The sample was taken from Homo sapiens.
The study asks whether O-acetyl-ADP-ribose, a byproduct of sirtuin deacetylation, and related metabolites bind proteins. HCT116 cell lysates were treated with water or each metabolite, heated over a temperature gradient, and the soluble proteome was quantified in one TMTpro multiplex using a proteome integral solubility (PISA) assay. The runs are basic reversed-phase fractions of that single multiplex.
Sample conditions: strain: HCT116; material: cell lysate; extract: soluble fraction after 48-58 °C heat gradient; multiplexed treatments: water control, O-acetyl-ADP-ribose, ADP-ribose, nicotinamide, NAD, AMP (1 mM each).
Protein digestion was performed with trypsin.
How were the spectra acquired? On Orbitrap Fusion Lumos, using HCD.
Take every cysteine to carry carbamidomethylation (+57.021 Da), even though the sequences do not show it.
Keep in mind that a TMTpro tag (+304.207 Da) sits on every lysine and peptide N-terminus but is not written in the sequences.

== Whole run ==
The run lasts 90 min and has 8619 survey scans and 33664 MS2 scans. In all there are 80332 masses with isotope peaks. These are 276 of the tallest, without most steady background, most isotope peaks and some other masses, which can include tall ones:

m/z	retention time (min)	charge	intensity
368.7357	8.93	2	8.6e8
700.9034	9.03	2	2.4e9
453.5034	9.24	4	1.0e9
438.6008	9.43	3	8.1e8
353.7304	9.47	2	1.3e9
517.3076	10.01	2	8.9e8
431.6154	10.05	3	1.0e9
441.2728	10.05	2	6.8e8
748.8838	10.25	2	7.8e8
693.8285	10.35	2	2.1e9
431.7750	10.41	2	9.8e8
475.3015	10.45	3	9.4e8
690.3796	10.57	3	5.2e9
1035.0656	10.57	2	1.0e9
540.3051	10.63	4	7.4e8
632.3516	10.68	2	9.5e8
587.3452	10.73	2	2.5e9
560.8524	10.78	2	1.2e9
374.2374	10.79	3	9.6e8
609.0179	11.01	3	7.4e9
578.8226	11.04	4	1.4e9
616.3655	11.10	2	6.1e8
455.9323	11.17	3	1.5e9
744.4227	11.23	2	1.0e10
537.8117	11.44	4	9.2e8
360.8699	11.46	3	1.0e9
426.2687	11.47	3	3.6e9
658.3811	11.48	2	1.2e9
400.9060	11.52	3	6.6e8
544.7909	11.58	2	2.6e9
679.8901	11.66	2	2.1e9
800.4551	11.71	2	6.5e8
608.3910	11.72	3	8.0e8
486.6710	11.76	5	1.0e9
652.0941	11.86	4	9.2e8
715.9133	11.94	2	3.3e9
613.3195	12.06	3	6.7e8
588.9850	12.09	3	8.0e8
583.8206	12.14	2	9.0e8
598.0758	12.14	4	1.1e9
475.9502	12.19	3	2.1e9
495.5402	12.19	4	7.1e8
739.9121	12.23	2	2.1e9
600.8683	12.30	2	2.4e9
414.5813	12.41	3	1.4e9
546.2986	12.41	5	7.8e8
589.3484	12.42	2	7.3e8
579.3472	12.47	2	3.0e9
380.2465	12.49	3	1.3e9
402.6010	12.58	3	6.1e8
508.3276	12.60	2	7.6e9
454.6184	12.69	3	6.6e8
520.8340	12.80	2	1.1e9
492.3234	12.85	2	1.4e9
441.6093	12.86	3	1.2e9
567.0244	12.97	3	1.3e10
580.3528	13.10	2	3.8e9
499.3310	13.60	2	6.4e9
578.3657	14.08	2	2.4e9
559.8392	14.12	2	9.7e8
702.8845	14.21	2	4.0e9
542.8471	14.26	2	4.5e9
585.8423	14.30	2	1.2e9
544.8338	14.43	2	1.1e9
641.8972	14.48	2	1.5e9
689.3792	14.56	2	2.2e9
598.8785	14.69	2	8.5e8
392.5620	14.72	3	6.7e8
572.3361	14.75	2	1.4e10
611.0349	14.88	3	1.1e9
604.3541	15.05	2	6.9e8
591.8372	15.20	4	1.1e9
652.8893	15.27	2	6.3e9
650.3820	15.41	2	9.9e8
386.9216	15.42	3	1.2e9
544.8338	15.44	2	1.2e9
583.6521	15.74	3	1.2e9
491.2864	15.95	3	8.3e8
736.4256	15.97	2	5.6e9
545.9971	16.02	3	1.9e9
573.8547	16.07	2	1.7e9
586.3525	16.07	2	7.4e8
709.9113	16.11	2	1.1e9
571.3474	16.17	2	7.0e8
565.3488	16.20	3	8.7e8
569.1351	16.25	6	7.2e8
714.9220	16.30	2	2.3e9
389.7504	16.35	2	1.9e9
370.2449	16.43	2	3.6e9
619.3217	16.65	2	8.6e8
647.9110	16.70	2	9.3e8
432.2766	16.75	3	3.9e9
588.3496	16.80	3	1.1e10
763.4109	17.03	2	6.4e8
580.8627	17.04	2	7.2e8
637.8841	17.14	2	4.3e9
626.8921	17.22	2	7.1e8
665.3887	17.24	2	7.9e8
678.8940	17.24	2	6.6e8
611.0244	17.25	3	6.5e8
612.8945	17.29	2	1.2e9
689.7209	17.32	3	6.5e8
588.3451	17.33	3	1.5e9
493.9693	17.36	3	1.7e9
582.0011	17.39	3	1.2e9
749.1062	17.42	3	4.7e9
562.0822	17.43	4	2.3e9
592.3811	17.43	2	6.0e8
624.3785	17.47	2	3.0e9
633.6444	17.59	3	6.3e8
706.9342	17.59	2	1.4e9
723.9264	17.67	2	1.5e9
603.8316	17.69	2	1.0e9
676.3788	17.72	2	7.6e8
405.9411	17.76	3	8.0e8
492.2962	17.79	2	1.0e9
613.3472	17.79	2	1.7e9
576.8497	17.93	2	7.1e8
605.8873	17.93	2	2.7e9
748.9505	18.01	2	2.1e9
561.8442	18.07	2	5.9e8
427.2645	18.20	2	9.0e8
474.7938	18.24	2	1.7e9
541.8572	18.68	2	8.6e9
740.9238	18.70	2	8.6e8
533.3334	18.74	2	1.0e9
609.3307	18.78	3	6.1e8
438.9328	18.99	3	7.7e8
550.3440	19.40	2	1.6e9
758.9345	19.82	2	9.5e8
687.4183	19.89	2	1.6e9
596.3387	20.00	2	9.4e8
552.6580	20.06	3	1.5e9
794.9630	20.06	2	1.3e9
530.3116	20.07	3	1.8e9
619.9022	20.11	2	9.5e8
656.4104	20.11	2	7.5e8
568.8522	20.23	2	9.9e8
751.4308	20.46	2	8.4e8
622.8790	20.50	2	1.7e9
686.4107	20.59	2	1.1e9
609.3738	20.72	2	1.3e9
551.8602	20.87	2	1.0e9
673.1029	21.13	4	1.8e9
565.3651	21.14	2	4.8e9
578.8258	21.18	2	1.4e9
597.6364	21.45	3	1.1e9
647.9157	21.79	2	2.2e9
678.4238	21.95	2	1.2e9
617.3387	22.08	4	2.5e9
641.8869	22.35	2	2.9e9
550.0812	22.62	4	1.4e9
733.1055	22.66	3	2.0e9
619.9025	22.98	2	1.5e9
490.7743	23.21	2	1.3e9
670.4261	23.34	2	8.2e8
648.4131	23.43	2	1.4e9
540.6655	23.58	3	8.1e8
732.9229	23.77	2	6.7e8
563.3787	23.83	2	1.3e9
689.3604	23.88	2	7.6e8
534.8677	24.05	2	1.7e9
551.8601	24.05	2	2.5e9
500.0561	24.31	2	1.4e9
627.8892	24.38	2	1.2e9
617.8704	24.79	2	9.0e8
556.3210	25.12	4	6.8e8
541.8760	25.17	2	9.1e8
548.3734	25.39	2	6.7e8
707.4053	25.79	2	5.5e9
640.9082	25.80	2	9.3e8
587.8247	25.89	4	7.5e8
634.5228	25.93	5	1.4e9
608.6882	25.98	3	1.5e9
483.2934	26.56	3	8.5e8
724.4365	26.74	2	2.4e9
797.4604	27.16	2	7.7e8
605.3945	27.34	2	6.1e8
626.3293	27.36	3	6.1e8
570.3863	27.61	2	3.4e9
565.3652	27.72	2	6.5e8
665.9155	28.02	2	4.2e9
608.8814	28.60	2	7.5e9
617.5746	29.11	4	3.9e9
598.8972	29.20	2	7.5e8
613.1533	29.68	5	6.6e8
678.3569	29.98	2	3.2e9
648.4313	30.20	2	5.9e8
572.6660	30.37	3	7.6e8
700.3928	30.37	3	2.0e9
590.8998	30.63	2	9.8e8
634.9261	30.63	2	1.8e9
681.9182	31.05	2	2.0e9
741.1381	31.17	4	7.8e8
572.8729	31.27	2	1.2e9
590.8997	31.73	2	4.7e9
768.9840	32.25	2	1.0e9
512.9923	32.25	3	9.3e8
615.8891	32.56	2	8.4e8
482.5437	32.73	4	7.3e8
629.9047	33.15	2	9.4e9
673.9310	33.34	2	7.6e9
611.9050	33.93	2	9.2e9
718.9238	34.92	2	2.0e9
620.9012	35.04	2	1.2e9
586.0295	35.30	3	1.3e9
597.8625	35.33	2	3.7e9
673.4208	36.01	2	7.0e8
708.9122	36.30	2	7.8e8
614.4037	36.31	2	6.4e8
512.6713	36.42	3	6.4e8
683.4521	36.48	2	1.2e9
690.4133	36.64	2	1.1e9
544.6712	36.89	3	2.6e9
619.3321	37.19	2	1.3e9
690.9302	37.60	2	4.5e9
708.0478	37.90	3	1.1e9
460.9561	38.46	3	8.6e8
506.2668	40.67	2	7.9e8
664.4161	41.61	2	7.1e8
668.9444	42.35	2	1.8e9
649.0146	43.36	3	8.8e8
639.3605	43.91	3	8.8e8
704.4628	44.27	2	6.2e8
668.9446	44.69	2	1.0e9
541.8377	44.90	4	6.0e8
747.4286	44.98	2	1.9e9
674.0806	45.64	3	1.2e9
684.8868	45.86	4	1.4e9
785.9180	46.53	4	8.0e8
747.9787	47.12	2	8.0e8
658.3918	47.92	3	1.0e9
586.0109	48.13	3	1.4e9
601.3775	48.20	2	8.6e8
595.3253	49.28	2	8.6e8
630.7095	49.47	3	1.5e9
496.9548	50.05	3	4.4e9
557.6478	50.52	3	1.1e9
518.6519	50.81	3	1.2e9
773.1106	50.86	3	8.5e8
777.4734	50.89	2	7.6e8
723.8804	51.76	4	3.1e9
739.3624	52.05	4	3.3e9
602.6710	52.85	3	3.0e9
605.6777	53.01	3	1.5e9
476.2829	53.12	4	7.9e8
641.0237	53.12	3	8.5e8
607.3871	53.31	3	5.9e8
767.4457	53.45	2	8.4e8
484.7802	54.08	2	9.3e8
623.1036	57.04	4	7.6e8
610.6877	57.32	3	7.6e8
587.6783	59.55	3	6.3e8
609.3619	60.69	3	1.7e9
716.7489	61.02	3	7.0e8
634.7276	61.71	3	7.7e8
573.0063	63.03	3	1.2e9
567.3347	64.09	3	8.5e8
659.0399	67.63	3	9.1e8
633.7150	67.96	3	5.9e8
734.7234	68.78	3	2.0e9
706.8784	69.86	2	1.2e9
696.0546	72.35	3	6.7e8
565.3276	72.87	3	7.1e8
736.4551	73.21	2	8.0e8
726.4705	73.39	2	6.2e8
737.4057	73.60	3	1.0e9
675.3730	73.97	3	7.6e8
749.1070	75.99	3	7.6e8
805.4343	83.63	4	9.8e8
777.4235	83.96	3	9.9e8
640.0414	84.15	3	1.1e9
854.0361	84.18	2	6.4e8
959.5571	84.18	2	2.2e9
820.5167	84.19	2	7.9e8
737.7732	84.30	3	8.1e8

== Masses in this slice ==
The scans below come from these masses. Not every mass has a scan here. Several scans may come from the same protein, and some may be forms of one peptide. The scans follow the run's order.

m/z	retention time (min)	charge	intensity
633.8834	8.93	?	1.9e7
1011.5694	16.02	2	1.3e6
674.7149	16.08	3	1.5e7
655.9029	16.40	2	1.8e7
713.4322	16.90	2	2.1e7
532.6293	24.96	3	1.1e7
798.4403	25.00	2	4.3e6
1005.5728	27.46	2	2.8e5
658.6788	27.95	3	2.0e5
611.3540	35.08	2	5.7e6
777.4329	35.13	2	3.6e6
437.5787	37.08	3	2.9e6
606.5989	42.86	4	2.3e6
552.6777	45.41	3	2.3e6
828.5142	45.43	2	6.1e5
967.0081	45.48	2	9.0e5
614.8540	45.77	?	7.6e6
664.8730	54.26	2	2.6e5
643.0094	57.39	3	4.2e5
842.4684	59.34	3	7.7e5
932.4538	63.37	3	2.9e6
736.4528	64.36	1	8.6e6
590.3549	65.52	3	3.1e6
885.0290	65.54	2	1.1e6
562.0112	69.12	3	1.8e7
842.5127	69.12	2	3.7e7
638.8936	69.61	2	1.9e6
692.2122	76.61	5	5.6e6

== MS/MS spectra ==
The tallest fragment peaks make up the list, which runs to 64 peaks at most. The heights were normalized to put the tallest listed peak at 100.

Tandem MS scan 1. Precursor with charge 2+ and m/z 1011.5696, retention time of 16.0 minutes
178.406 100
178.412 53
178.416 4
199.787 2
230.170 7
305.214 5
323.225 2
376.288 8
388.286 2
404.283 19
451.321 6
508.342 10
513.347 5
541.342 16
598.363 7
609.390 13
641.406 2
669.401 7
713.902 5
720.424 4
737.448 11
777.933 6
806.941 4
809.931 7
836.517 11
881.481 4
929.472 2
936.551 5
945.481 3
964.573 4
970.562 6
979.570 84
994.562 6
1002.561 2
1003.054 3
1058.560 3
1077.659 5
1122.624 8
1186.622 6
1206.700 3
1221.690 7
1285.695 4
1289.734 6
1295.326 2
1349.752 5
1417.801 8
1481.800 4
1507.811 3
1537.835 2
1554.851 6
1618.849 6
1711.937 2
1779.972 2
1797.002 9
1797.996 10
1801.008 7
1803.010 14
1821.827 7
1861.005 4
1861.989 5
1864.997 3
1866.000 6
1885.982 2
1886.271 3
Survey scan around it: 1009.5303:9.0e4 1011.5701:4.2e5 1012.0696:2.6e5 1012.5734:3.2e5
What each peak is: y1 +K at 451.321 | y2 +G at 508.342 | y3 +T at 609.390 | y4 +Q at 737.448 | y5 +V at 836.517 | y6 +Q at 964.573 | y7 +L at 1077.659 | y8 +E at 1206.700 | y11 +GAM[Oxidation] at 1481.800 | y12 +H at 1618.849 | y12^2 at 809.931 | b1 +V at 404.283 | b2 +H at 541.342 | b3 +G at 598.363 | b4 +A at 669.401 | b6 +M[Oxidation]E at 945.481 | b7 +L at 1058.560 | b8 +Q at 1186.622 | b9 +V at 1285.695 | y4-17 at 720.424 | y9-64 at 1289.734 | y11-64 at 1417.801 | y12-64 at 1554.851 | y12-64^2 at 777.933 | b6-64 at 881.481 | b7-64 at 994.562 | b8-64 at 1122.624 | b9-64 at 1221.690 | b10-64 at 1349.752 | b12-64 at 1507.811 | a1 at 376.288 | a2 at 513.347 | a4 at 641.406 | prec-64^2 at 979.570 | prec-18^2 at 1002.561 | prec-17^2 at 1003.054 | cleaved tag at 305.214
Proposed peptide: VHGAM[Oxidation]ELQVQTGK
Confidence: firm, 99%

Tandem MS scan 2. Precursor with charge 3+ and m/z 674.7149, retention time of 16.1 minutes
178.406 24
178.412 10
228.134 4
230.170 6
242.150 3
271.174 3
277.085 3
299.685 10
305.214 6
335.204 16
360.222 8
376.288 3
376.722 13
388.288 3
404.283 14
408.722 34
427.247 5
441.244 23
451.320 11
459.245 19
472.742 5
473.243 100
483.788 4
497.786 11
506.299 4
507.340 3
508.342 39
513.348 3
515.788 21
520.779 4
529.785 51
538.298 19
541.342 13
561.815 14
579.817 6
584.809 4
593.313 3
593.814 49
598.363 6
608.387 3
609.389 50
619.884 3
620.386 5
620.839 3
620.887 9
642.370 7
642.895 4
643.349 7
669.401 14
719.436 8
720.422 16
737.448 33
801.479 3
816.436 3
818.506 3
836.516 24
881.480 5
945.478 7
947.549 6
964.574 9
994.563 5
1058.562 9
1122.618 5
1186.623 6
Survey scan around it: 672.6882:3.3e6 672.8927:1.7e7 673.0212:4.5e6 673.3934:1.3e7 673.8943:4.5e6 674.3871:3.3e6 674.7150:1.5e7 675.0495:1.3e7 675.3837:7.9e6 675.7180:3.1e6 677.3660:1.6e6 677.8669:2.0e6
The same neutral mass as scan 1, in a different charge state and at about the same time. Shared peaks include that scan's b7, b8, y1, y2, y3, y4, y5 and y6.
What each peak is: y1 +K at 451.320 | y2 +G at 508.342 | y3 +T at 609.389 | y4 +Q at 737.448 | y5 +V at 836.516 | y6 +Q at 964.574 | b1 +V at 404.283 | b2 +H at 541.342 | b2^2 at 271.174 | b3 +G at 598.363 | b3^2 at 299.685 | b4 +A at 669.401 | b4^2 at 335.204 | b5 +M[Oxidation] at 816.436 | b5^2 at 408.722 | b6 +E at 945.478 | b6^2 at 473.243 | b7 +L at 1058.562 | b7^2 at 529.785 | b8 +Q at 1186.623 | b8^2 at 593.814 | b9^2 +V at 643.349 | y4-18 at 719.436 | y4-17 at 720.422 | y4-18^2 at 360.222 | y5-18 at 818.506 | y6-17 at 947.549 | b6-64 at 881.480 | b7-64 at 994.563 | b7-18^2 at 520.779 | b8-64 at 1122.618 | b8-18^2 at 584.809 | a1 at 376.288 | a2 at 513.348 | QV internal at 228.134 | LQ internal at 242.150 | M[Oxidation]E internal at 277.085 | cleaved tag at 305.214
Proposed peptide: VHGAM[Oxidation]ELQVQTGK
Confidence: firm, 99%

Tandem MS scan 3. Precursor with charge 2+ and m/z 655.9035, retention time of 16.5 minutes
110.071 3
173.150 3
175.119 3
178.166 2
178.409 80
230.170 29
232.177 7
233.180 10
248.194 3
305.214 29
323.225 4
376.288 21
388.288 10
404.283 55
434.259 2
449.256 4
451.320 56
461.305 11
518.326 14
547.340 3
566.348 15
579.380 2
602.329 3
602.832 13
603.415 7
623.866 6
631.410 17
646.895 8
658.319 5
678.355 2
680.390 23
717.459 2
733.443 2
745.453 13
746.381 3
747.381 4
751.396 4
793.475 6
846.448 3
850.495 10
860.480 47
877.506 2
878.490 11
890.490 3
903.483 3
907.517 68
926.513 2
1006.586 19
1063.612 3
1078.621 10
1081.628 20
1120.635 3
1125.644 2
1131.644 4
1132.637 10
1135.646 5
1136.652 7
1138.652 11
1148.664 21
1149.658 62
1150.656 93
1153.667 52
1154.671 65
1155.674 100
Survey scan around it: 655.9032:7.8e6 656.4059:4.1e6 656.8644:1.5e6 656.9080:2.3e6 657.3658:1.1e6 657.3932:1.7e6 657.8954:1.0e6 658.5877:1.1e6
What each peak is: y1 +K at 451.320 | y2 +D at 566.348 | y3 +N at 680.390 | y4 +L at 793.475 | y5 +G at 850.495 | y6 +G at 907.517 | b1 +V at 404.283 | b2 +G at 461.305 | b3 +G at 518.326 | b4 +L at 631.410 | b5 +N at 745.453 | b6 +D at 860.480 | y6-17 at 890.490 | a1 at 376.288 | a4 at 603.415 | a5 at 717.459 | prec-18^2 at 646.895 | cleaved tag at 305.214
Proposed peptide: VGGLNDK
Confidence: good, 90%

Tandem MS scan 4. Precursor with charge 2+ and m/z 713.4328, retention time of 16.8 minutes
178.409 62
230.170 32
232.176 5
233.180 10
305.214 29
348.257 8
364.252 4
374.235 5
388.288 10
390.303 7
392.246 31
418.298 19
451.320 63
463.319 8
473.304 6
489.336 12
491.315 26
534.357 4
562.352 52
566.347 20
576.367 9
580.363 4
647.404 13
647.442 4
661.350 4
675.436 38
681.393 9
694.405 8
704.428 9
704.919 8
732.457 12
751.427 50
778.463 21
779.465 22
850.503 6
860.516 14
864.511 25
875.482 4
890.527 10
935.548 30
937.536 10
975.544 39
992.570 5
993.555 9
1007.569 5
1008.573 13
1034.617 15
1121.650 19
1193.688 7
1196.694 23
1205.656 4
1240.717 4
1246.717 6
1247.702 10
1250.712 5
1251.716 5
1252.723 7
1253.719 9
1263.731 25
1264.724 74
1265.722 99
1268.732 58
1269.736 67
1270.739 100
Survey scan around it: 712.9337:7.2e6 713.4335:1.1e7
What each peak is: y1 +K at 451.320 | y2 +D at 566.347 | y3 +Q at 694.405 | y4 +G at 751.427 | y5 +L at 864.511 | y6 +A at 935.548 | y7 +V at 1034.617 | b1 +S at 392.246 | b2 +V at 491.315 | b3 +A at 562.352 | b4 +L at 675.436 | b5 +G at 732.457 | b6 +Q at 860.516 | b7 +D at 975.544 | b2-18 at 473.304 | a1 at 364.252 | a2 at 463.319 | a3 at 534.357 | a4 at 647.442 | prec-18^2 at 704.428 | prec-17^2 at 704.919 | cleaved tag at 305.214
Proposed peptide: SVALGQDK
Confidence: firm, 99%

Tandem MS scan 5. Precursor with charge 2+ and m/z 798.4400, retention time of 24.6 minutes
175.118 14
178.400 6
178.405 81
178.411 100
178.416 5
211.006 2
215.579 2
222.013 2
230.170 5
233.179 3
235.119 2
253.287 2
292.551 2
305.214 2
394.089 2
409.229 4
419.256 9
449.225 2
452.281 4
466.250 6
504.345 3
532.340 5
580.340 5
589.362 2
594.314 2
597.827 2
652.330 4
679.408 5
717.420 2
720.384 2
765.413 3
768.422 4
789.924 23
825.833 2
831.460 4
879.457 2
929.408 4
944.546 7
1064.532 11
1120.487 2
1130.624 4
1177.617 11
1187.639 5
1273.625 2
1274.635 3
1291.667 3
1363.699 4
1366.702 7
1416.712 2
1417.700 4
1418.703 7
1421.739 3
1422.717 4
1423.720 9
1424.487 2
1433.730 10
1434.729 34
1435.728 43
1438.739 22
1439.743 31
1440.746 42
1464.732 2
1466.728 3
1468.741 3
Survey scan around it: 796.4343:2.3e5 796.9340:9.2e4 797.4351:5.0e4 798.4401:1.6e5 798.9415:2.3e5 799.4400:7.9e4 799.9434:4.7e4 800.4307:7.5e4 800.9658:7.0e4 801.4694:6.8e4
What each peak is: y1 +R at 175.118 | y3 +PH at 409.229 | y4 +G at 466.250 | y5 +W at 652.330 | y6 +L at 765.413 | y7 +N at 879.457 | y9 +GQ at 1064.532 | y10 +L at 1177.617 | b1 +N at 419.256 | b2 +L at 532.340 | b3 +G at 589.362 | b4 +Q at 717.420 | b5 +N at 831.460 | b6 +L at 944.546 | b7 +W at 1130.624 | b8 +G at 1187.639 | y4-17 at 449.225 | a2 at 504.345 | prec-17^2 at 789.924 | cleaved tag at 305.214
Proposed peptide: NLGQNLWGPHR
Confidence: firm, 99%

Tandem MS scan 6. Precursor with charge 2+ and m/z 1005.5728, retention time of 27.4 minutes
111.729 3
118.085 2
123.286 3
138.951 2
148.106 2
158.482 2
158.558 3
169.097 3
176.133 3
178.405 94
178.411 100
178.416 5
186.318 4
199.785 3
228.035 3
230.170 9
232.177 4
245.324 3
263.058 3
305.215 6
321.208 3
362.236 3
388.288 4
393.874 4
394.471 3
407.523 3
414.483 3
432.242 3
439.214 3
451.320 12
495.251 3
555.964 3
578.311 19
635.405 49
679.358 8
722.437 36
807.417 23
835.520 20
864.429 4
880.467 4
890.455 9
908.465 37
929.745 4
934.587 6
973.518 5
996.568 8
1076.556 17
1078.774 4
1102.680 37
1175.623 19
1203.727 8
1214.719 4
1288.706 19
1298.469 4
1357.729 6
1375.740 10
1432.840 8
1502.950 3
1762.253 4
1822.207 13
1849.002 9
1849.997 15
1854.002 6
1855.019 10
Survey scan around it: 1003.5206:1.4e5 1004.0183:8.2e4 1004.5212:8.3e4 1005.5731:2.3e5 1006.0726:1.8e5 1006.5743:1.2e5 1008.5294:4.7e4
What each peak is: y1 +K at 451.320 | y3 +PS at 635.405 | y4 +S at 722.437 | y5 +L at 835.520 | y6 +V at 934.587 | y8 +PA at 1102.680 | y9 +T at 1203.727 | y11 +TQ at 1432.840 | b1 +G at 362.236 | b3 +TD at 578.311 | b4 +T at 679.358 | b5 +Q at 807.417 | b6 +T at 908.465 | b8 +PA at 1076.556 | b9 +V at 1175.623 | b10 +L at 1288.706 | b11 +S at 1375.740 | b6-18 at 890.455 | b11-18 at 1357.729 | a6 at 880.467 | prec-18^2 at 996.568 | PA internal at 169.097 | cleaved tag at 305.215
Proposed peptide: GTDTQTPAVLSPSK
Confidence: firm, 99%

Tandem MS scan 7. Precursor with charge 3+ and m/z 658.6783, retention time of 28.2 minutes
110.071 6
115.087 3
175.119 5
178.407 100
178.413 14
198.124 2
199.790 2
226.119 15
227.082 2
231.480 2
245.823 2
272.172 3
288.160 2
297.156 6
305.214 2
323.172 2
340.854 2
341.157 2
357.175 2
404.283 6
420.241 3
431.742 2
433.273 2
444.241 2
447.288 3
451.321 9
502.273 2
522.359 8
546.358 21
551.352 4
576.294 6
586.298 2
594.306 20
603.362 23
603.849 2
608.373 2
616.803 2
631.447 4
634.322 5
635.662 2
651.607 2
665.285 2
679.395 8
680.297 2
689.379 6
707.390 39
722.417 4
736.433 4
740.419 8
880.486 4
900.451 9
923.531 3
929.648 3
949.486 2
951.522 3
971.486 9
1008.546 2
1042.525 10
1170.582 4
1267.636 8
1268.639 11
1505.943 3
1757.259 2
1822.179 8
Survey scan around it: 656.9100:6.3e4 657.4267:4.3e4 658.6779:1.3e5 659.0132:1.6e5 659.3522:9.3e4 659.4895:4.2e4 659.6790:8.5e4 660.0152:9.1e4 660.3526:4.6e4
What each peak is: y1 +R at 175.119 | y5 at 603.362 | y6 +H at 740.419 | y7 +C at 900.451 | y8 +A at 971.486 | y9 +A at 1042.525 | y10 +Q at 1170.582 | y11 +P at 1267.636 | y11^2 at 634.322 | b1 +D at 420.241 | b3 +SS at 594.306 | b4 +L at 707.390 | b3-18 at 576.294 | b4-18 at 689.379 | a4 at 679.395 | PQA internal at 297.156 | PQAACH internal at 665.285 | immonium H at 110.071 | cleaved tag at 305.214 | y11 M+1 at 1268.639
Proposed peptide: DSSLPQAACHPAIFR
Confidence: firm, 99%

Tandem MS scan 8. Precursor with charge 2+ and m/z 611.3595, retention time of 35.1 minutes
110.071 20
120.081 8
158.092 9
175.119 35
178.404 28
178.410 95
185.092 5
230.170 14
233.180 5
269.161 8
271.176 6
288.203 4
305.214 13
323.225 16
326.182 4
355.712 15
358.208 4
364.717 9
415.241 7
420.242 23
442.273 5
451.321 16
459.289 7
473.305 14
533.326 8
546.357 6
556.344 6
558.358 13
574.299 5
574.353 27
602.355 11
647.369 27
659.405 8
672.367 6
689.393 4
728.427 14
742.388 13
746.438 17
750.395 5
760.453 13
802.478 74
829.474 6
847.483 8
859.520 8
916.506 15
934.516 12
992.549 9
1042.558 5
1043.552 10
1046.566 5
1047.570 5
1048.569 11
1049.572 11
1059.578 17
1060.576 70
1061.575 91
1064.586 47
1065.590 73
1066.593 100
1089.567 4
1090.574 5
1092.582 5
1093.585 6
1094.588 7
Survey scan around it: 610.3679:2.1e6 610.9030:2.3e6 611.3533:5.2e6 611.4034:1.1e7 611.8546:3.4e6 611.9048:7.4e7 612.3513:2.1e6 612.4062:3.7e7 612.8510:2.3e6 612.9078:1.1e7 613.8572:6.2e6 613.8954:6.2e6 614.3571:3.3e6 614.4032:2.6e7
What each peak is: y1 +R at 175.119 | y2 +L at 288.203 | y6 at 689.393 | y7 +I at 802.478 | b1 +D at 420.242 | b2 +I at 533.326 | b3 +N at 647.369 | b4 +L at 760.453 | b5 +S at 847.483 | b6 +S at 934.516 | y1-17 at 158.092 | y2-17 at 271.176 | y3-17 at 358.208 | y6-17 at 672.367 | b5-18 at 829.474 | b6-18 at 916.506 | prec-18^2 at 602.355 | cleaved tag at 305.214
Proposed peptide: DINLSSLR
Confidence: firm, 99%

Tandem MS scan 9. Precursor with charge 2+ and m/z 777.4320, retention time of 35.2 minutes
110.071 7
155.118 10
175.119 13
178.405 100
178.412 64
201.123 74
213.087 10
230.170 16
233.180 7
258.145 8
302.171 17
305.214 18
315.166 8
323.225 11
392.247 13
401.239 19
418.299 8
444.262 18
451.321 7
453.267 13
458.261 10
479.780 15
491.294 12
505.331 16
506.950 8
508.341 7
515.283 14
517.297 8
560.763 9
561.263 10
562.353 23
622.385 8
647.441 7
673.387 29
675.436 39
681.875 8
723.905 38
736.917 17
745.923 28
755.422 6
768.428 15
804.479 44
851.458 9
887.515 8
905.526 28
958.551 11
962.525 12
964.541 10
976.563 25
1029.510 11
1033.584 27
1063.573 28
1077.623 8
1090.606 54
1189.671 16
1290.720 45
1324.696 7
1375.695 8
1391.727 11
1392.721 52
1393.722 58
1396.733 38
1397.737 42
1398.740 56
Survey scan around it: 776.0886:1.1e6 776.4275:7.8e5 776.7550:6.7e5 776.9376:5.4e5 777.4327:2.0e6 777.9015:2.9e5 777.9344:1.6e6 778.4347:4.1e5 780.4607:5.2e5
What each peak is: y1 +R at 175.119 | y9 at 962.525 | y10 +T at 1063.573 | b1 +W at 491.294 | b5 at 851.458 | b6 +I at 964.541 | b7 +I at 1077.623 | prec-18^2 at 768.428 | cleaved tag at 305.214
Proposed peptide: WTTGTIISSQR
Confidence: fair, 80%

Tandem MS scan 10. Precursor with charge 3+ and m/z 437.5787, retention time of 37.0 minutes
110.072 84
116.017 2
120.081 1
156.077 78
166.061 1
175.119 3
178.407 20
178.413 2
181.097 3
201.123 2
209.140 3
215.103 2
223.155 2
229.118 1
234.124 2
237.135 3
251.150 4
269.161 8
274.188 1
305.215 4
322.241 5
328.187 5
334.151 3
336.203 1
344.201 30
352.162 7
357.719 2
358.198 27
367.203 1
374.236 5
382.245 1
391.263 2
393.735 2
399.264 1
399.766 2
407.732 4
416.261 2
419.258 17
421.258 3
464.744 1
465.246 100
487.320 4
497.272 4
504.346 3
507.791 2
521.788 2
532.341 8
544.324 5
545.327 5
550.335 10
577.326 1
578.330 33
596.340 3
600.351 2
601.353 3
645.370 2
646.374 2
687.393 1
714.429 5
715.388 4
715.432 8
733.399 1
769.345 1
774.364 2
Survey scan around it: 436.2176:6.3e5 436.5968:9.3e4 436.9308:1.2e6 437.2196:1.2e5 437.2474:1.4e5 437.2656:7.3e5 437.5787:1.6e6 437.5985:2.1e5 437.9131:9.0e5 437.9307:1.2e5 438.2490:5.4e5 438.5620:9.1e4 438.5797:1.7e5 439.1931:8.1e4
What each peak is: y1 +H at 156.077 | y2 +L at 269.161 | y3 +L at 382.245 | y4 +D at 497.272 | y5 +V at 596.340 | y6 +H at 733.399 | y6^2 at 367.203 | b1 +C at 465.246 | b2 +L at 578.330 | b3 +H at 715.388 | b3^2 at 358.198 | b4^2 +V at 407.732 | b6^2 +DL at 521.788 | y2-18 at 251.150 | a2 at 550.335 | a3 at 687.393 | DL-28 internal at 201.123 | HV-28 internal at 209.140 | VD internal at 215.103 | DL internal at 229.118 | HV internal at 237.135 | VDL internal at 328.187 | HVD internal at 352.162 | immonium H at 110.072 | cleaved tag at 305.215
Proposed peptide: CLHVDLLH
Confidence: firm, 99%

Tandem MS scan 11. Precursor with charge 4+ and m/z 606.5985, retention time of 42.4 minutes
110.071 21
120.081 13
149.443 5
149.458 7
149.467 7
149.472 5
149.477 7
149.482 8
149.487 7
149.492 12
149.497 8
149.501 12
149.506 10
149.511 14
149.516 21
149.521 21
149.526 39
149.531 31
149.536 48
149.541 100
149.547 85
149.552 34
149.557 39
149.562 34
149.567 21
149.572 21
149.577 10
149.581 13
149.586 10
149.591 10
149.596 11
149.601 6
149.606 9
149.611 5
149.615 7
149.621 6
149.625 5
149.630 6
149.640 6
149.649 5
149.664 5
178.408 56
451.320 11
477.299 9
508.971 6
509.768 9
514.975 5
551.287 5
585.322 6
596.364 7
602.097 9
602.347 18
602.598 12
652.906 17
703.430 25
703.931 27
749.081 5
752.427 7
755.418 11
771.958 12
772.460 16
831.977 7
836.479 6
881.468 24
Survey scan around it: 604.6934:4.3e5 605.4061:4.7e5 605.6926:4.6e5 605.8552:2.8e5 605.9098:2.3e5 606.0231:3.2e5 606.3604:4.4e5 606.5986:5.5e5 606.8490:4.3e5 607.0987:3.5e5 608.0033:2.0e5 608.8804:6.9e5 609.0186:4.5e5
What each peak is: y1 +K at 451.320 | y7^2 at 596.364 | y8^2 +I at 652.906 | y9^2 +T at 703.430 | y10^2 +H at 771.958 | y10^3 at 514.975 | y11^2 +E at 836.479 | b2 +TA at 477.299 | b4 +QF at 752.427 | b5 +E at 881.468 | b6^2 +H at 509.768 | b7-18^2 at 551.287 | prec-18^4 at 602.097 | prec-17^4 at 602.347 | immonium H at 110.071 | immonium F at 120.081 | prec-17^4 M+1 at 602.598 | y9^2 M+1 at 703.931 | y10^2 M+1 at 772.460
Proposed peptide: TAQFEHTILLRPTCK
Confidence: firm, 99%

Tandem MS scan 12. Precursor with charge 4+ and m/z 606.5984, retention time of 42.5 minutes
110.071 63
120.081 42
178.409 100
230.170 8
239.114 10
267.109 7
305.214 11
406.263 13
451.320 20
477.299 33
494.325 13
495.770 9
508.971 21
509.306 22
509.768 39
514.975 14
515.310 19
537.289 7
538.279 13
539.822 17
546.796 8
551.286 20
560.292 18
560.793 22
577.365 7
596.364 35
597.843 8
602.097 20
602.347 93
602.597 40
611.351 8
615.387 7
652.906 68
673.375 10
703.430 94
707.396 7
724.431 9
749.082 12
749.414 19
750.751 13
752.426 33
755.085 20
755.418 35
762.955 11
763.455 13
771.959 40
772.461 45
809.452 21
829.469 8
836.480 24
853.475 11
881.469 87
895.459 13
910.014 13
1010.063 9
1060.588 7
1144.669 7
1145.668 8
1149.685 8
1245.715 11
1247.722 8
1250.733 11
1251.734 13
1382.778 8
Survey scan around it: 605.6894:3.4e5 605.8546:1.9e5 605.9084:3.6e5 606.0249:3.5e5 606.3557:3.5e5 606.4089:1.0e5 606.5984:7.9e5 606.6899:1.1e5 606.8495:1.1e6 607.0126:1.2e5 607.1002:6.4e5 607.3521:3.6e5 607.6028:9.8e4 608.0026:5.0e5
The same precursor as scan 11 and at about the same time. Recurring here: scan 11's b6^2, y1, y7^2, y8^2, y9^2, y10^2, y10^3 and y11^2.
What each peak is: y1 +K at 451.320 | y2 +C at 611.351 | y4 +PT at 809.452 | y6^2 +LR at 539.822 | y7^2 +L at 596.364 | y8^2 +I at 652.906 | y9^2 +T at 703.430 | y10^2 +H at 771.959 | y10^3 at 514.975 | y11^2 +E at 836.480 | y12^2 +F at 910.014 | b1 +T at 406.263 | b2 +A at 477.299 | b4 +QF at 752.426 | b5 +E at 881.469 | b6^2 +H at 509.768 | b7^2 +T at 560.292 | b9^2 +IL at 673.375 | y10-18^2 at 762.955 | b7-18^2 at 551.286 | a3 at 577.365 | a4 at 724.431 | a5 at 853.475 | prec-18^4 at 602.097 | prec-17^4 at 602.347 | HT internal at 239.114 | EH internal at 267.109 | immonium H at 110.071 | immonium F at 120.081 | cleaved tag at 305.214 | y10^3 M+1 at 515.310 | b7^2 M+1 at 560.793 | prec-17^4 M+1 at 602.597 | y10-18^2 M+1 at 763.455 | y10^2 M+1 at 772.461
Proposed peptide: TAQFEHTILLRPTCK
Confidence: firm, 99%

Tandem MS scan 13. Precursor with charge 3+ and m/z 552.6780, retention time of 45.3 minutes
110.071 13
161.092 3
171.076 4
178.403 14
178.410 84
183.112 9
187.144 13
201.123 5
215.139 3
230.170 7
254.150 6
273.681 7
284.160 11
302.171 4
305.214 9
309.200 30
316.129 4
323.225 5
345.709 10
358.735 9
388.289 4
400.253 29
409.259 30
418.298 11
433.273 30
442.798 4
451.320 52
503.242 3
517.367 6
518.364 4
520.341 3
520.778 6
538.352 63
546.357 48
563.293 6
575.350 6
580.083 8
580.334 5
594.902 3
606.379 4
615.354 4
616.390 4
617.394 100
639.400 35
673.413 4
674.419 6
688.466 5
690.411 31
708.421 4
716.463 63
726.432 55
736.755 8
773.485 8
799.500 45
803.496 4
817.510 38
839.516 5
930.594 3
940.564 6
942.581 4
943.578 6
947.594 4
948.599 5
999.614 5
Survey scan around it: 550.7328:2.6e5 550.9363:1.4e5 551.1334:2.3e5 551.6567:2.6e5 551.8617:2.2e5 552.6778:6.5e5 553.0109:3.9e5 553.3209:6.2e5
What each peak is: y1 +K at 451.320 | y2 +S at 538.352 | y3 +T at 639.400 | y4 +S at 726.432 | y5 +L at 839.516 | y6 +T at 940.564 | b1 +Q at 433.273 | b2 +L at 546.357 | b3 +A at 617.394 | b4 +V at 716.463 | b5 +T at 817.510 | b6 +L at 930.594 | y2-18 at 520.341 | y4-18 at 708.421 | b5-18 at 799.500 | b7-18 at 999.614 | a2 at 518.364 | a4 at 688.466 | VT-18 internal at 183.112 | TL-28 internal at 187.144 | VT internal at 201.123 | TL internal at 215.139 | TLS-18 internal at 284.160 | TLS internal at 302.171 | cleaved tag at 305.214
Proposed peptide: QLAVTLSTSK
Confidence: firm, 99%

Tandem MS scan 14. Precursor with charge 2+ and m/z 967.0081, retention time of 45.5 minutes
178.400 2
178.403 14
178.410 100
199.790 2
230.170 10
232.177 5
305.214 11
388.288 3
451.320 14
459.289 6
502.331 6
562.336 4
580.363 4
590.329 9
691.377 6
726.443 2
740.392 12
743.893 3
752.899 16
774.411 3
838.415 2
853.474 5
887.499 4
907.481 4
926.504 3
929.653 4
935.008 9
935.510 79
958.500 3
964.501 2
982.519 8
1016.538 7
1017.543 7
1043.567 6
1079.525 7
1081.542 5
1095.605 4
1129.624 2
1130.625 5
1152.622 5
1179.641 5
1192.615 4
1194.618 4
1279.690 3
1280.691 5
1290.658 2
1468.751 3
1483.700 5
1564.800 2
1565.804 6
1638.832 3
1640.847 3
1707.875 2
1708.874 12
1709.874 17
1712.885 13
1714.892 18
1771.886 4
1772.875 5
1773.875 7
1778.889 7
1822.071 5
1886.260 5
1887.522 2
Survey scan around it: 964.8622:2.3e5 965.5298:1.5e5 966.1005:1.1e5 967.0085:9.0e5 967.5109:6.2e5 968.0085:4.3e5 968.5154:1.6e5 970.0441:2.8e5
What each peak is: y1 +K at 451.320 | y2 +E at 580.363 | y3 +C at 740.392 | y4 +I at 853.474 | y5 +E at 982.519 | y6 +I at 1095.605 | b2 +PG at 459.289 | b3 +M at 590.329 | b4 +T at 691.377 | b5 +M[Oxidation] at 838.415 | y5-18 at 964.501 | y8-64 at 1279.690 | b5-64 at 774.411 | b6-64 at 887.499 | b7-64 at 1016.538 | b8-64 at 1129.624 | a3 at 562.336 | prec-64^2 at 935.008 | prec-17^2 at 958.500 | cleaved tag at 305.214 | b7-64 M+1 at 1017.543 | y8-64 M+1 at 1280.691
Proposed peptide: PGMTM[Oxidation]IEICEK
Confidence: good, 90%

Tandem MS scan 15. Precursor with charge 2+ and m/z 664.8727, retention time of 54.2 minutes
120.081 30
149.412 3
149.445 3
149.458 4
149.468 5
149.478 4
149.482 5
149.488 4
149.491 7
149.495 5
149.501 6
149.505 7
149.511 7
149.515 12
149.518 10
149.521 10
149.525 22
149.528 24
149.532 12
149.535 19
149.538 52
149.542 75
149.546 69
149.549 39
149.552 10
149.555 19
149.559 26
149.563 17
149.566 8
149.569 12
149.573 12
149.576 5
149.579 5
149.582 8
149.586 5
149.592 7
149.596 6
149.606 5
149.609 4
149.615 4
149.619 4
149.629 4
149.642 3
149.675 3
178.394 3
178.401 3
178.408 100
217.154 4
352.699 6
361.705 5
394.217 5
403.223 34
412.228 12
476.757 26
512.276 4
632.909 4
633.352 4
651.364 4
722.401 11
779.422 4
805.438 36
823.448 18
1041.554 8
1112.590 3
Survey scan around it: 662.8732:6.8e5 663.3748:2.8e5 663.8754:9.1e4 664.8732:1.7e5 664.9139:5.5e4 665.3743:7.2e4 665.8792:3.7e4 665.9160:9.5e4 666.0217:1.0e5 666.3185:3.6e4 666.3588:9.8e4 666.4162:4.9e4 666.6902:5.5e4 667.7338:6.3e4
What each peak is: y2 +VV at 217.154 | b4 at 651.364 | b5 +A at 722.401 | b6 +T at 823.448 | b8 +FA at 1041.554 | b9 +A at 1112.590 | b4-18 at 633.352 | b6-18 at 805.438 | immonium F at 120.081
Proposed peptide: GSTTATFAAVV
Confidence: good, 90%

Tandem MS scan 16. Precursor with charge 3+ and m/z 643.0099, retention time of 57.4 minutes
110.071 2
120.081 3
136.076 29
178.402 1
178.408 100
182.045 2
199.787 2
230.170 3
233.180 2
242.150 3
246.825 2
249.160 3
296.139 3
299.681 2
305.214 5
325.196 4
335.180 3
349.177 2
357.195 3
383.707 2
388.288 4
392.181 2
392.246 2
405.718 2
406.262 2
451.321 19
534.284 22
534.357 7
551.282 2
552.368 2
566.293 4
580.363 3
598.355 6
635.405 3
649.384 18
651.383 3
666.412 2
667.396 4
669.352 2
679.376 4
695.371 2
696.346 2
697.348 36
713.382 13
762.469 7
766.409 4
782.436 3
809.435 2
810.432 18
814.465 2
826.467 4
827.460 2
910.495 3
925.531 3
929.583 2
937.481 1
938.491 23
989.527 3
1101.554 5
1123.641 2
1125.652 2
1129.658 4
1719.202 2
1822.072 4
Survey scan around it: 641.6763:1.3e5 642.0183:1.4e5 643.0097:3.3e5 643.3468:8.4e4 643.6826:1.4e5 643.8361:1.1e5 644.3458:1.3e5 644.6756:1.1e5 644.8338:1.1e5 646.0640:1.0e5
What each peak is: y1 +K at 451.321 | y2 +M[Oxidation] at 598.355 | y2^2 at 299.681 | y3 +D at 713.382 | y3^2 at 357.195 | y4 +L at 826.467 | y5 +Y at 989.527 | b2 +ND at 534.284 | b3 +Y at 697.348 | b4 +L at 810.432 | b5 +Q at 938.491 | b6 +Y at 1101.554 | y2-64 at 534.357 | y3-64 at 649.384 | y3-18 at 695.371 | y3-64^2 at 325.196 | y4-64 at 762.469 | y4-17 at 809.435 | y5-64 at 925.531 | a3 at 669.352 | a4 at 782.436 | a5 at 910.495 | LQ internal at 242.150 | DYL internal at 392.181 | immonium Y at 136.076 | cleaved tag at 305.214
Proposed peptide: NDYLQYLDM[Oxidation]K
Confidence: firm, 99%

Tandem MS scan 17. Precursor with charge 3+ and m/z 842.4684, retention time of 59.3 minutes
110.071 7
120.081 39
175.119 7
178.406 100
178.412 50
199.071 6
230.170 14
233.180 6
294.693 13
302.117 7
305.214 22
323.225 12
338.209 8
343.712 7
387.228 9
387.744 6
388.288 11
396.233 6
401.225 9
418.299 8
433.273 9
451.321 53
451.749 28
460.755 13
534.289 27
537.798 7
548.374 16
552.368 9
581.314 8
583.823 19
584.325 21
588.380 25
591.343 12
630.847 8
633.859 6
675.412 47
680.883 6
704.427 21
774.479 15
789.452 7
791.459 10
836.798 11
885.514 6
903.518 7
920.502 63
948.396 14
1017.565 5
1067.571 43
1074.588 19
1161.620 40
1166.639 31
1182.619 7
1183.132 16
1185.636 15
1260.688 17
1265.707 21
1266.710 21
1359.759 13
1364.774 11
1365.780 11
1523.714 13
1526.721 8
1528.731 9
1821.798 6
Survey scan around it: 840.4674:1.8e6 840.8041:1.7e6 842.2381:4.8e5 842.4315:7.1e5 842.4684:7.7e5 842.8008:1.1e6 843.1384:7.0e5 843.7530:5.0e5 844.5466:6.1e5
What each peak is: y1 +K at 451.321 | y2 +H at 588.380 | y2^2 at 294.693 | y3 +S at 675.412 | y3^2 at 338.209 | y4 +V at 774.479 | y4^2 at 387.744 | y5 +E at 903.518 | y6 +N at 1017.565 | y7 +G at 1074.588 | y7^2 at 537.798 | y8 +S at 1161.620 | y8^2 at 581.314 | y9 +V at 1260.688 | y9^2 at 630.847 | y10 +V at 1359.759 | b1 +Q at 433.273 | b3 +GT at 591.343 | b4 +L at 704.427 | b5 +S at 791.459 | b6 +E at 920.502 | b7 +F at 1067.571 | b8 +V at 1166.639 | b9 +V at 1265.707 | b10 +V at 1364.774 | y5-18 at 885.514 | prec-17^3 at 836.798 | immonium H at 110.071 | immonium F at 120.081 | cleaved tag at 305.214 | b9 M+1 at 1266.710 | b10 M+1 at 1365.780
Proposed peptide: QGTLSEFVVVSGNEVSHK
Confidence: firm, 99%

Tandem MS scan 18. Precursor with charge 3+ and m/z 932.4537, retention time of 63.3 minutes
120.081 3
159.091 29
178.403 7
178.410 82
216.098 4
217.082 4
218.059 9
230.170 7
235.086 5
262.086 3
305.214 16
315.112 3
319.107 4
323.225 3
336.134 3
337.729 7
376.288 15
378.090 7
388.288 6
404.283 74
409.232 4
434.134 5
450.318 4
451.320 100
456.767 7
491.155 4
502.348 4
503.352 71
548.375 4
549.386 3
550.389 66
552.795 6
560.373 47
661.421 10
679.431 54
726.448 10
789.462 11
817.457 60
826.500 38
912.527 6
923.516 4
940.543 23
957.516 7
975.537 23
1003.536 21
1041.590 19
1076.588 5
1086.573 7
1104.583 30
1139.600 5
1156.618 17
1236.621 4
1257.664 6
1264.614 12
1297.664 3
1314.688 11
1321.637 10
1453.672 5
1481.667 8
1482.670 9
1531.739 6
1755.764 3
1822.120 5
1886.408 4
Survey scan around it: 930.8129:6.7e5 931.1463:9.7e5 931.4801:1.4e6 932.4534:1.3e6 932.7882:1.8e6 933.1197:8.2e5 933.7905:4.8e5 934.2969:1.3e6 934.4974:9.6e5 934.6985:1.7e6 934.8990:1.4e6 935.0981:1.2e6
What each peak is: y1 +K at 451.320 | y2 +V at 550.389 | y3 +E at 679.431 | y4 +F at 826.500 | y5 +N at 940.543 | y6 +T at 1041.590 | y7 +D at 1156.618 | y8 +T at 1257.664 | y9 +G at 1314.688 | y11 +GC at 1531.739 | b1 +V at 404.283 | b2 +V at 503.352 | b3 +G at 560.373 | b5 +PC at 817.457 | b6 +W at 1003.536 | b7 +T at 1104.583 | b8 +C at 1264.614 | b9 +G at 1321.637 | b10 +C at 1481.667 | y3-18 at 661.421 | y5-17 at 923.516 | y7-17 at 1139.600 | y9-17 at 1297.664 | b7-18 at 1086.573 | a1 at 376.288 | a5 at 789.462 | a6 at 975.537 | a7 at 1076.588 | a8 at 1236.621 | a10 at 1453.672 | TN internal at 216.098 | TD internal at 217.082 | CG internal at 218.059 | TC internal at 262.086 | GPC internal at 315.112 | TCG internal at 319.107 | CGC internal at 378.090 | CGTD internal at 434.134 | immonium F at 120.081 | immonium W at 159.091 | cleaved tag at 305.214 | b10 M+1 at 1482.670
Proposed peptide: VVGPCWTCGCGTDTNFEVK
Confidence: firm, 99%

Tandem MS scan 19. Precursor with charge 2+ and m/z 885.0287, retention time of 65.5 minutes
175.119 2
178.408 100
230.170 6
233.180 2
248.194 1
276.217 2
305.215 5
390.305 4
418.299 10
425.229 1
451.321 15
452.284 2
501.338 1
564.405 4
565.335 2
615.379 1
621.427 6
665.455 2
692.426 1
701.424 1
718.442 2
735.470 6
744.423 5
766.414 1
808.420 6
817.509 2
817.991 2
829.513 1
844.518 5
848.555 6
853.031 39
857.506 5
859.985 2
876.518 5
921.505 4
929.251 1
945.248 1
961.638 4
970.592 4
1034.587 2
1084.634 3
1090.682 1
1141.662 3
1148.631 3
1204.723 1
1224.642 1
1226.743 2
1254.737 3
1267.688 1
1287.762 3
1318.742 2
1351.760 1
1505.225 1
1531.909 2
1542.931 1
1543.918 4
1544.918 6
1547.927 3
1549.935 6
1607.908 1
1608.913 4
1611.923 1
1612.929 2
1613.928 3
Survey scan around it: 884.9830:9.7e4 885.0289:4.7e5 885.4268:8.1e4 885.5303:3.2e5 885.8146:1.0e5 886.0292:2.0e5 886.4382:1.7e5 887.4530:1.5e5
What each peak is: y1 +K at 451.321 | y2 +I at 564.405 | y3 +G at 621.427 | y4 +N at 735.470 | y5 +L at 848.555 | y6 +I at 961.638 | y7 +E at 1090.682 | y8 +N at 1204.723 | y9 +M[Oxidation] at 1351.760 | b1 +L at 418.299 | b2 +M[Oxidation] at 565.335 | b4 +NE at 808.420 | b5 +I at 921.505 | b6 +L at 1034.587 | b7 +N at 1148.631 | b9 +GI at 1318.742 | y4-17 at 718.442 | y9-64 at 1287.762 | b2-64 at 501.338 | b3-64 at 615.379 | b4-64 at 744.423 | b5-64 at 857.506 | b6-64 at 970.592 | b7-64 at 1084.634 | b8-64 at 1141.662 | b9-64 at 1254.737 | a1 at 390.305 | prec-64^2 at 853.031 | prec-17^2 at 876.518 | cleaved tag at 305.215
Proposed peptide: LM[Oxidation]NEILNGIK
Confidence: firm, 99%

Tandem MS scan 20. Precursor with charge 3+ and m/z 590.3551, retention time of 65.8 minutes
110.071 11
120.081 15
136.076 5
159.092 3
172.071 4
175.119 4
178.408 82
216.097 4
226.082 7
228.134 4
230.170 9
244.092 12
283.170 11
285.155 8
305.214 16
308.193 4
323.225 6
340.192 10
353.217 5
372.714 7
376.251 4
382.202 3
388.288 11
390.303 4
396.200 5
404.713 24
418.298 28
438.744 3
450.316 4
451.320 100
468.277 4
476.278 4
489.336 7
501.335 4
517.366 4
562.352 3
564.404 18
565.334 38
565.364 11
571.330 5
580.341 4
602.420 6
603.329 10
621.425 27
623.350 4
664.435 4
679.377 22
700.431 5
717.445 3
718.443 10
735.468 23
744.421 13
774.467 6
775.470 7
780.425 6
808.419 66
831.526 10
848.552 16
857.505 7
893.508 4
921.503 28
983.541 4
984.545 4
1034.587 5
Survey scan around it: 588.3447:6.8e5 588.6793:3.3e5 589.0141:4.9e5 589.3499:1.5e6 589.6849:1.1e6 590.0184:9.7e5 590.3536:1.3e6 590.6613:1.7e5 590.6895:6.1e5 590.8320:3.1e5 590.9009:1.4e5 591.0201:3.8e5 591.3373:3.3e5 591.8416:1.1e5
Same neutral mass as scan 19, at another charge and at about the same time. Recurring here: scan 19's b4, b5, b6, y1, y2, y3, y4 and y5.
What each peak is: y1 +K at 451.320 | y2 +I at 564.404 | y3 +G at 621.425 | y4 +N at 735.468 | y5 +L at 848.552 | b1 +L at 418.298 | b2 +M[Oxidation] at 565.334 | b3 +N at 679.377 | b4 +E at 808.419 | b5 +I at 921.503 | b6 +L at 1034.587 | y4-17 at 718.443 | y5-17 at 831.526 | b2-64 at 501.335 | b4-64 at 744.421 | b5-64 at 857.505 | a1 at 390.303 | a4 at 780.425 | a5 at 893.508 | NG internal at 172.071 | NE-28 internal at 216.097 | NE-18 internal at 226.082 | LN internal at 228.134 | NE internal at 244.092 | LNG internal at 285.155 | cleaved tag at 305.214
Proposed peptide: LM[Oxidation]NEILNGIK
Confidence: firm, 99%

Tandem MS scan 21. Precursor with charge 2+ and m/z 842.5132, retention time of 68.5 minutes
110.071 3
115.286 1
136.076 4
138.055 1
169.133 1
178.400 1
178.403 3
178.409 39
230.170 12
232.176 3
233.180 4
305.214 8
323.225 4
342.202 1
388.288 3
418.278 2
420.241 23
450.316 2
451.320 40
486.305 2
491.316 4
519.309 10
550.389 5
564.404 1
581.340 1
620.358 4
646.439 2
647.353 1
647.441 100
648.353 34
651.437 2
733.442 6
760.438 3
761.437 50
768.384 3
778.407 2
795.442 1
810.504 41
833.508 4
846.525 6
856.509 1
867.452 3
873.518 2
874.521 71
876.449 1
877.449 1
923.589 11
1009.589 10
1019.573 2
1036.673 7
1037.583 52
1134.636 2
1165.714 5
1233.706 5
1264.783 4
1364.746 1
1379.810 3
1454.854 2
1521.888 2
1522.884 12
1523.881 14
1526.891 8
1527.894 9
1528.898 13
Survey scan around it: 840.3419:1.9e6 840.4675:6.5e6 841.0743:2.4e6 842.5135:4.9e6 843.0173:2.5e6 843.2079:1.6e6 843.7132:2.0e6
What each peak is: y1 +K at 451.320 | y2 +V at 550.389 | y3 +P at 647.441 | y4 +Y at 810.504 | y5 +L at 923.589 | y6 +L at 1036.673 | y7 +E at 1165.714 | y8 +V at 1264.783 | b1 +D at 420.241 | b2 +V at 519.309 | b3 +E at 648.353 | b4 +L at 761.437 | b5 +L at 874.521 | b6 +Y at 1037.583 | b7 +P at 1134.636 | b8 +V at 1233.706 | b5-18 at 856.509 | b6-18 at 1019.573 | a2 at 491.316 | a3 at 620.358 | a4 at 733.442 | a5 at 846.525 | a6 at 1009.589 | prec-18^2 at 833.508 | VEL internal at 342.202 | immonium Y at 136.076 | cleaved tag at 305.214
Proposed peptide: DVELLYPVK
Confidence: firm, 99%

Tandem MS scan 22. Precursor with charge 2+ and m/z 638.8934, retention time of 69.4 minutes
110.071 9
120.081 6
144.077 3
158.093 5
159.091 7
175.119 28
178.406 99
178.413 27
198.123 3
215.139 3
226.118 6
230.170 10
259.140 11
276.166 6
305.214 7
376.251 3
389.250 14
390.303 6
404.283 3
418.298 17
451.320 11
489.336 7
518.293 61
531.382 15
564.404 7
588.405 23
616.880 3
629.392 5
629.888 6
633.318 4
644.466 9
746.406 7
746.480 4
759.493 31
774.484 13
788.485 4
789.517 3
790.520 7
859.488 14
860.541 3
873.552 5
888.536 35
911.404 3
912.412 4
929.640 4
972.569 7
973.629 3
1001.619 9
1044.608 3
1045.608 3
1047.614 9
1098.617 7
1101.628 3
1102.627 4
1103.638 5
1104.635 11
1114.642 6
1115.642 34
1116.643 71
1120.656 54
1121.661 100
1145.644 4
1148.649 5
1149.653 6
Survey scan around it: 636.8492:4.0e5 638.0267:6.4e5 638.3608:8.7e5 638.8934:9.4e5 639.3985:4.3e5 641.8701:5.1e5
What each peak is: y1 +R at 175.119 | y2 +T at 276.166 | y3 +I at 389.250 | y4 +E at 518.293 | y5 +D at 633.318 | y6 +L at 746.406 | y7 +L at 859.488 | b1 +L at 418.298 | b2 +L at 531.382 | b3 +L at 644.466 | b4 +D at 759.493 | b5 +E at 888.536 | b6 +I at 1001.619 | y1-17 at 158.093 | y2-17 at 259.140 | a1 at 390.303 | a5 at 860.541 | a6 at 973.629 | prec-18^2 at 629.888 | cleaved tag at 305.214
Proposed peptide: LLLDEITR
Confidence: firm, 99%

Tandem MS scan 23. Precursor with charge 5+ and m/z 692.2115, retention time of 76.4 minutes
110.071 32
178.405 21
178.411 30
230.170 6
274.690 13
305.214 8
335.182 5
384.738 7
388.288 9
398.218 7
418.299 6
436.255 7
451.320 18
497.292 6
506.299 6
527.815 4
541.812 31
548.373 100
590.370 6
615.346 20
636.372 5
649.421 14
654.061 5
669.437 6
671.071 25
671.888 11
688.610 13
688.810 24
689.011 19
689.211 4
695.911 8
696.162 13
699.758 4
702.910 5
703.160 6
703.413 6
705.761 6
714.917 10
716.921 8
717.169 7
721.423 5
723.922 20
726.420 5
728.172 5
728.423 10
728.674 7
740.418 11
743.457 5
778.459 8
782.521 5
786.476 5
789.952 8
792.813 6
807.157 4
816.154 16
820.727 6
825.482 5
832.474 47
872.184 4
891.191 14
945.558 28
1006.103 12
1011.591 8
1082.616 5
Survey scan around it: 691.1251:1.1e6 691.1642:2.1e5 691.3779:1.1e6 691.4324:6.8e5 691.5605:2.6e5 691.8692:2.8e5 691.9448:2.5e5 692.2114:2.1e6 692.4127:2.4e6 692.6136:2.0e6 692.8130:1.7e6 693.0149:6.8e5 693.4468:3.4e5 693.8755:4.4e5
What each peak is: y1 +K at 451.320 | y2 +P at 548.373 | y2^2 at 274.690 | y3 +T at 649.421 | y4 +H at 786.476 | y7 +PAG at 1011.591 | y7^2 at 506.299 | y11^2 at 723.922 | y14^3 +HVK at 705.761 | y15^3 +I at 743.457 | b1 +I at 418.299 | b5 at 832.474 | b6 +I at 945.558 | b7 +H at 1082.616 | b7^2 at 541.812 | b8^2 +F at 615.346 | b9^2 +I at 671.888 | b10^2 +H at 740.418 | b11^2 +V at 789.952 | b12^2 +K at 1006.103 | b12^3 at 671.071 | b15^3 +PPQ at 778.459 | b16^3 +L at 816.154 | b18^3 +PA at 872.184 | b19^3 +G at 891.191 | y4-18^2 at 384.738 | y7-18^2 at 497.292 | y11-18^2 at 714.917 | prec-18^5 at 688.610 | prec-17^5 at 688.810 | IHF internal at 398.218 | PPQL internal at 436.255 | HVK internal at 669.437 | IHVK internal at 782.521 | immonium H at 110.071 | cleaved tag at 305.214 | prec-17^5 M+1 at 689.011 | prec-17^5 M+2 at 689.211
Proposed peptide: IEGLDIHFIHVKPPQLPAGHTPK
Confidence: firm, 99%

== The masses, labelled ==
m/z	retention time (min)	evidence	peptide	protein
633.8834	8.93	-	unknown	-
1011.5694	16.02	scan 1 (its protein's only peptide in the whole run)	VHGAM[Oxidation]ELQVQTGK	VSIR (rests on one peptide)
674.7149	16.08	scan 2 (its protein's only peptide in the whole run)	VHGAM[Oxidation]ELQVQTGK	VSIR (rests on one peptide)
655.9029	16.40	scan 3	VGGLNDK	RTN4IP1
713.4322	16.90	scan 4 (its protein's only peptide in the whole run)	SVALGQDK	CEP97 (rests on one peptide)
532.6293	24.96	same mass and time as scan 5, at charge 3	NLGQNLWGPHR	RCC2
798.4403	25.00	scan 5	NLGQNLWGPHR	RCC2
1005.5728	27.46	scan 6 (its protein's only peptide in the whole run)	GTDTQTPAVLSPSK	NOP2 (rests on one peptide)
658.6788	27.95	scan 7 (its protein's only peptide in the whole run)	DSSLPQAACHPAIFR	FANCC (rests on one peptide)
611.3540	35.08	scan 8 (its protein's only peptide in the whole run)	DINLSSLR	DIP2C (rests on one peptide)
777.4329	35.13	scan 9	WTTGTIISSQR (uncertain)	EPHX1, if the peptide is right
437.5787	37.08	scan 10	CLHVDLLH	ABCC1
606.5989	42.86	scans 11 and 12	TAQFEHTILLRPTCK	METAP2
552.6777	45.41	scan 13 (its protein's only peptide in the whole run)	QLAVTLSTSK	TSTD2 (rests on one peptide)
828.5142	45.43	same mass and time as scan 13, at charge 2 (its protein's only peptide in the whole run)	QLAVTLSTSK	TSTD2 (rests on one peptide)
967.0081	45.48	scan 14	PGMTM[Oxidation]IEICEK	METAP2
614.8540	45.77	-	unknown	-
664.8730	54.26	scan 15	GSTTATFAAVV	G6PD
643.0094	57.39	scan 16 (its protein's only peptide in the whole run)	NDYLQYLDM[Oxidation]K	ICE2 (rests on one peptide)
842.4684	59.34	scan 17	QGTLSEFVVVSGNEVSHK	RTN4IP1
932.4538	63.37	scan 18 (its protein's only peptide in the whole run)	VVGPCWTCGCGTDTNFEVK	PLSCR3 (rests on one peptide)
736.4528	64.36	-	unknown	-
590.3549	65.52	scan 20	LM[Oxidation]NEILNGIK	ABCC1
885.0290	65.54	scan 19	LM[Oxidation]NEILNGIK	ABCC1
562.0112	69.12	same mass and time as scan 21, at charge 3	DVELLYPVK	EPHX1
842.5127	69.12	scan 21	DVELLYPVK	EPHX1
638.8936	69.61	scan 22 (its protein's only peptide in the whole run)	LLLDEITR	RNF213 (rests on one peptide)
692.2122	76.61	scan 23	IEGLDIHFIHVKPPQLPAGHTPK	EPHX1

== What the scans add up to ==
- Scans 3 and 17: 2 peptides of NAD(P)H oxidoreductase RTN4IP1, mitochondrial (RTN4IP1, Q8WWV3). These scans cover residues 152-169 and 195-201 of its 396 residues.
- Scans 10, 19 and 20: 2 peptides of Multidrug resistance-associated protein 1 (ABCC1, P33527). These scans cover residues 504-513 and 1047-1054 of its 1531 residues.
- Scans 11, 12 and 14: 2 peptides of Methionine aminopeptidase 2 (METAP2, P50579). These scans cover residues 189-199 and 455-469 of its 478 residues.
- Scans 21 and 23: 2 peptides of Epoxide hydrolase 1 (EPHX1, P07099). These scans cover residues 120-142 and 278-286 of its 455 residues. Scan 9 may belong here too.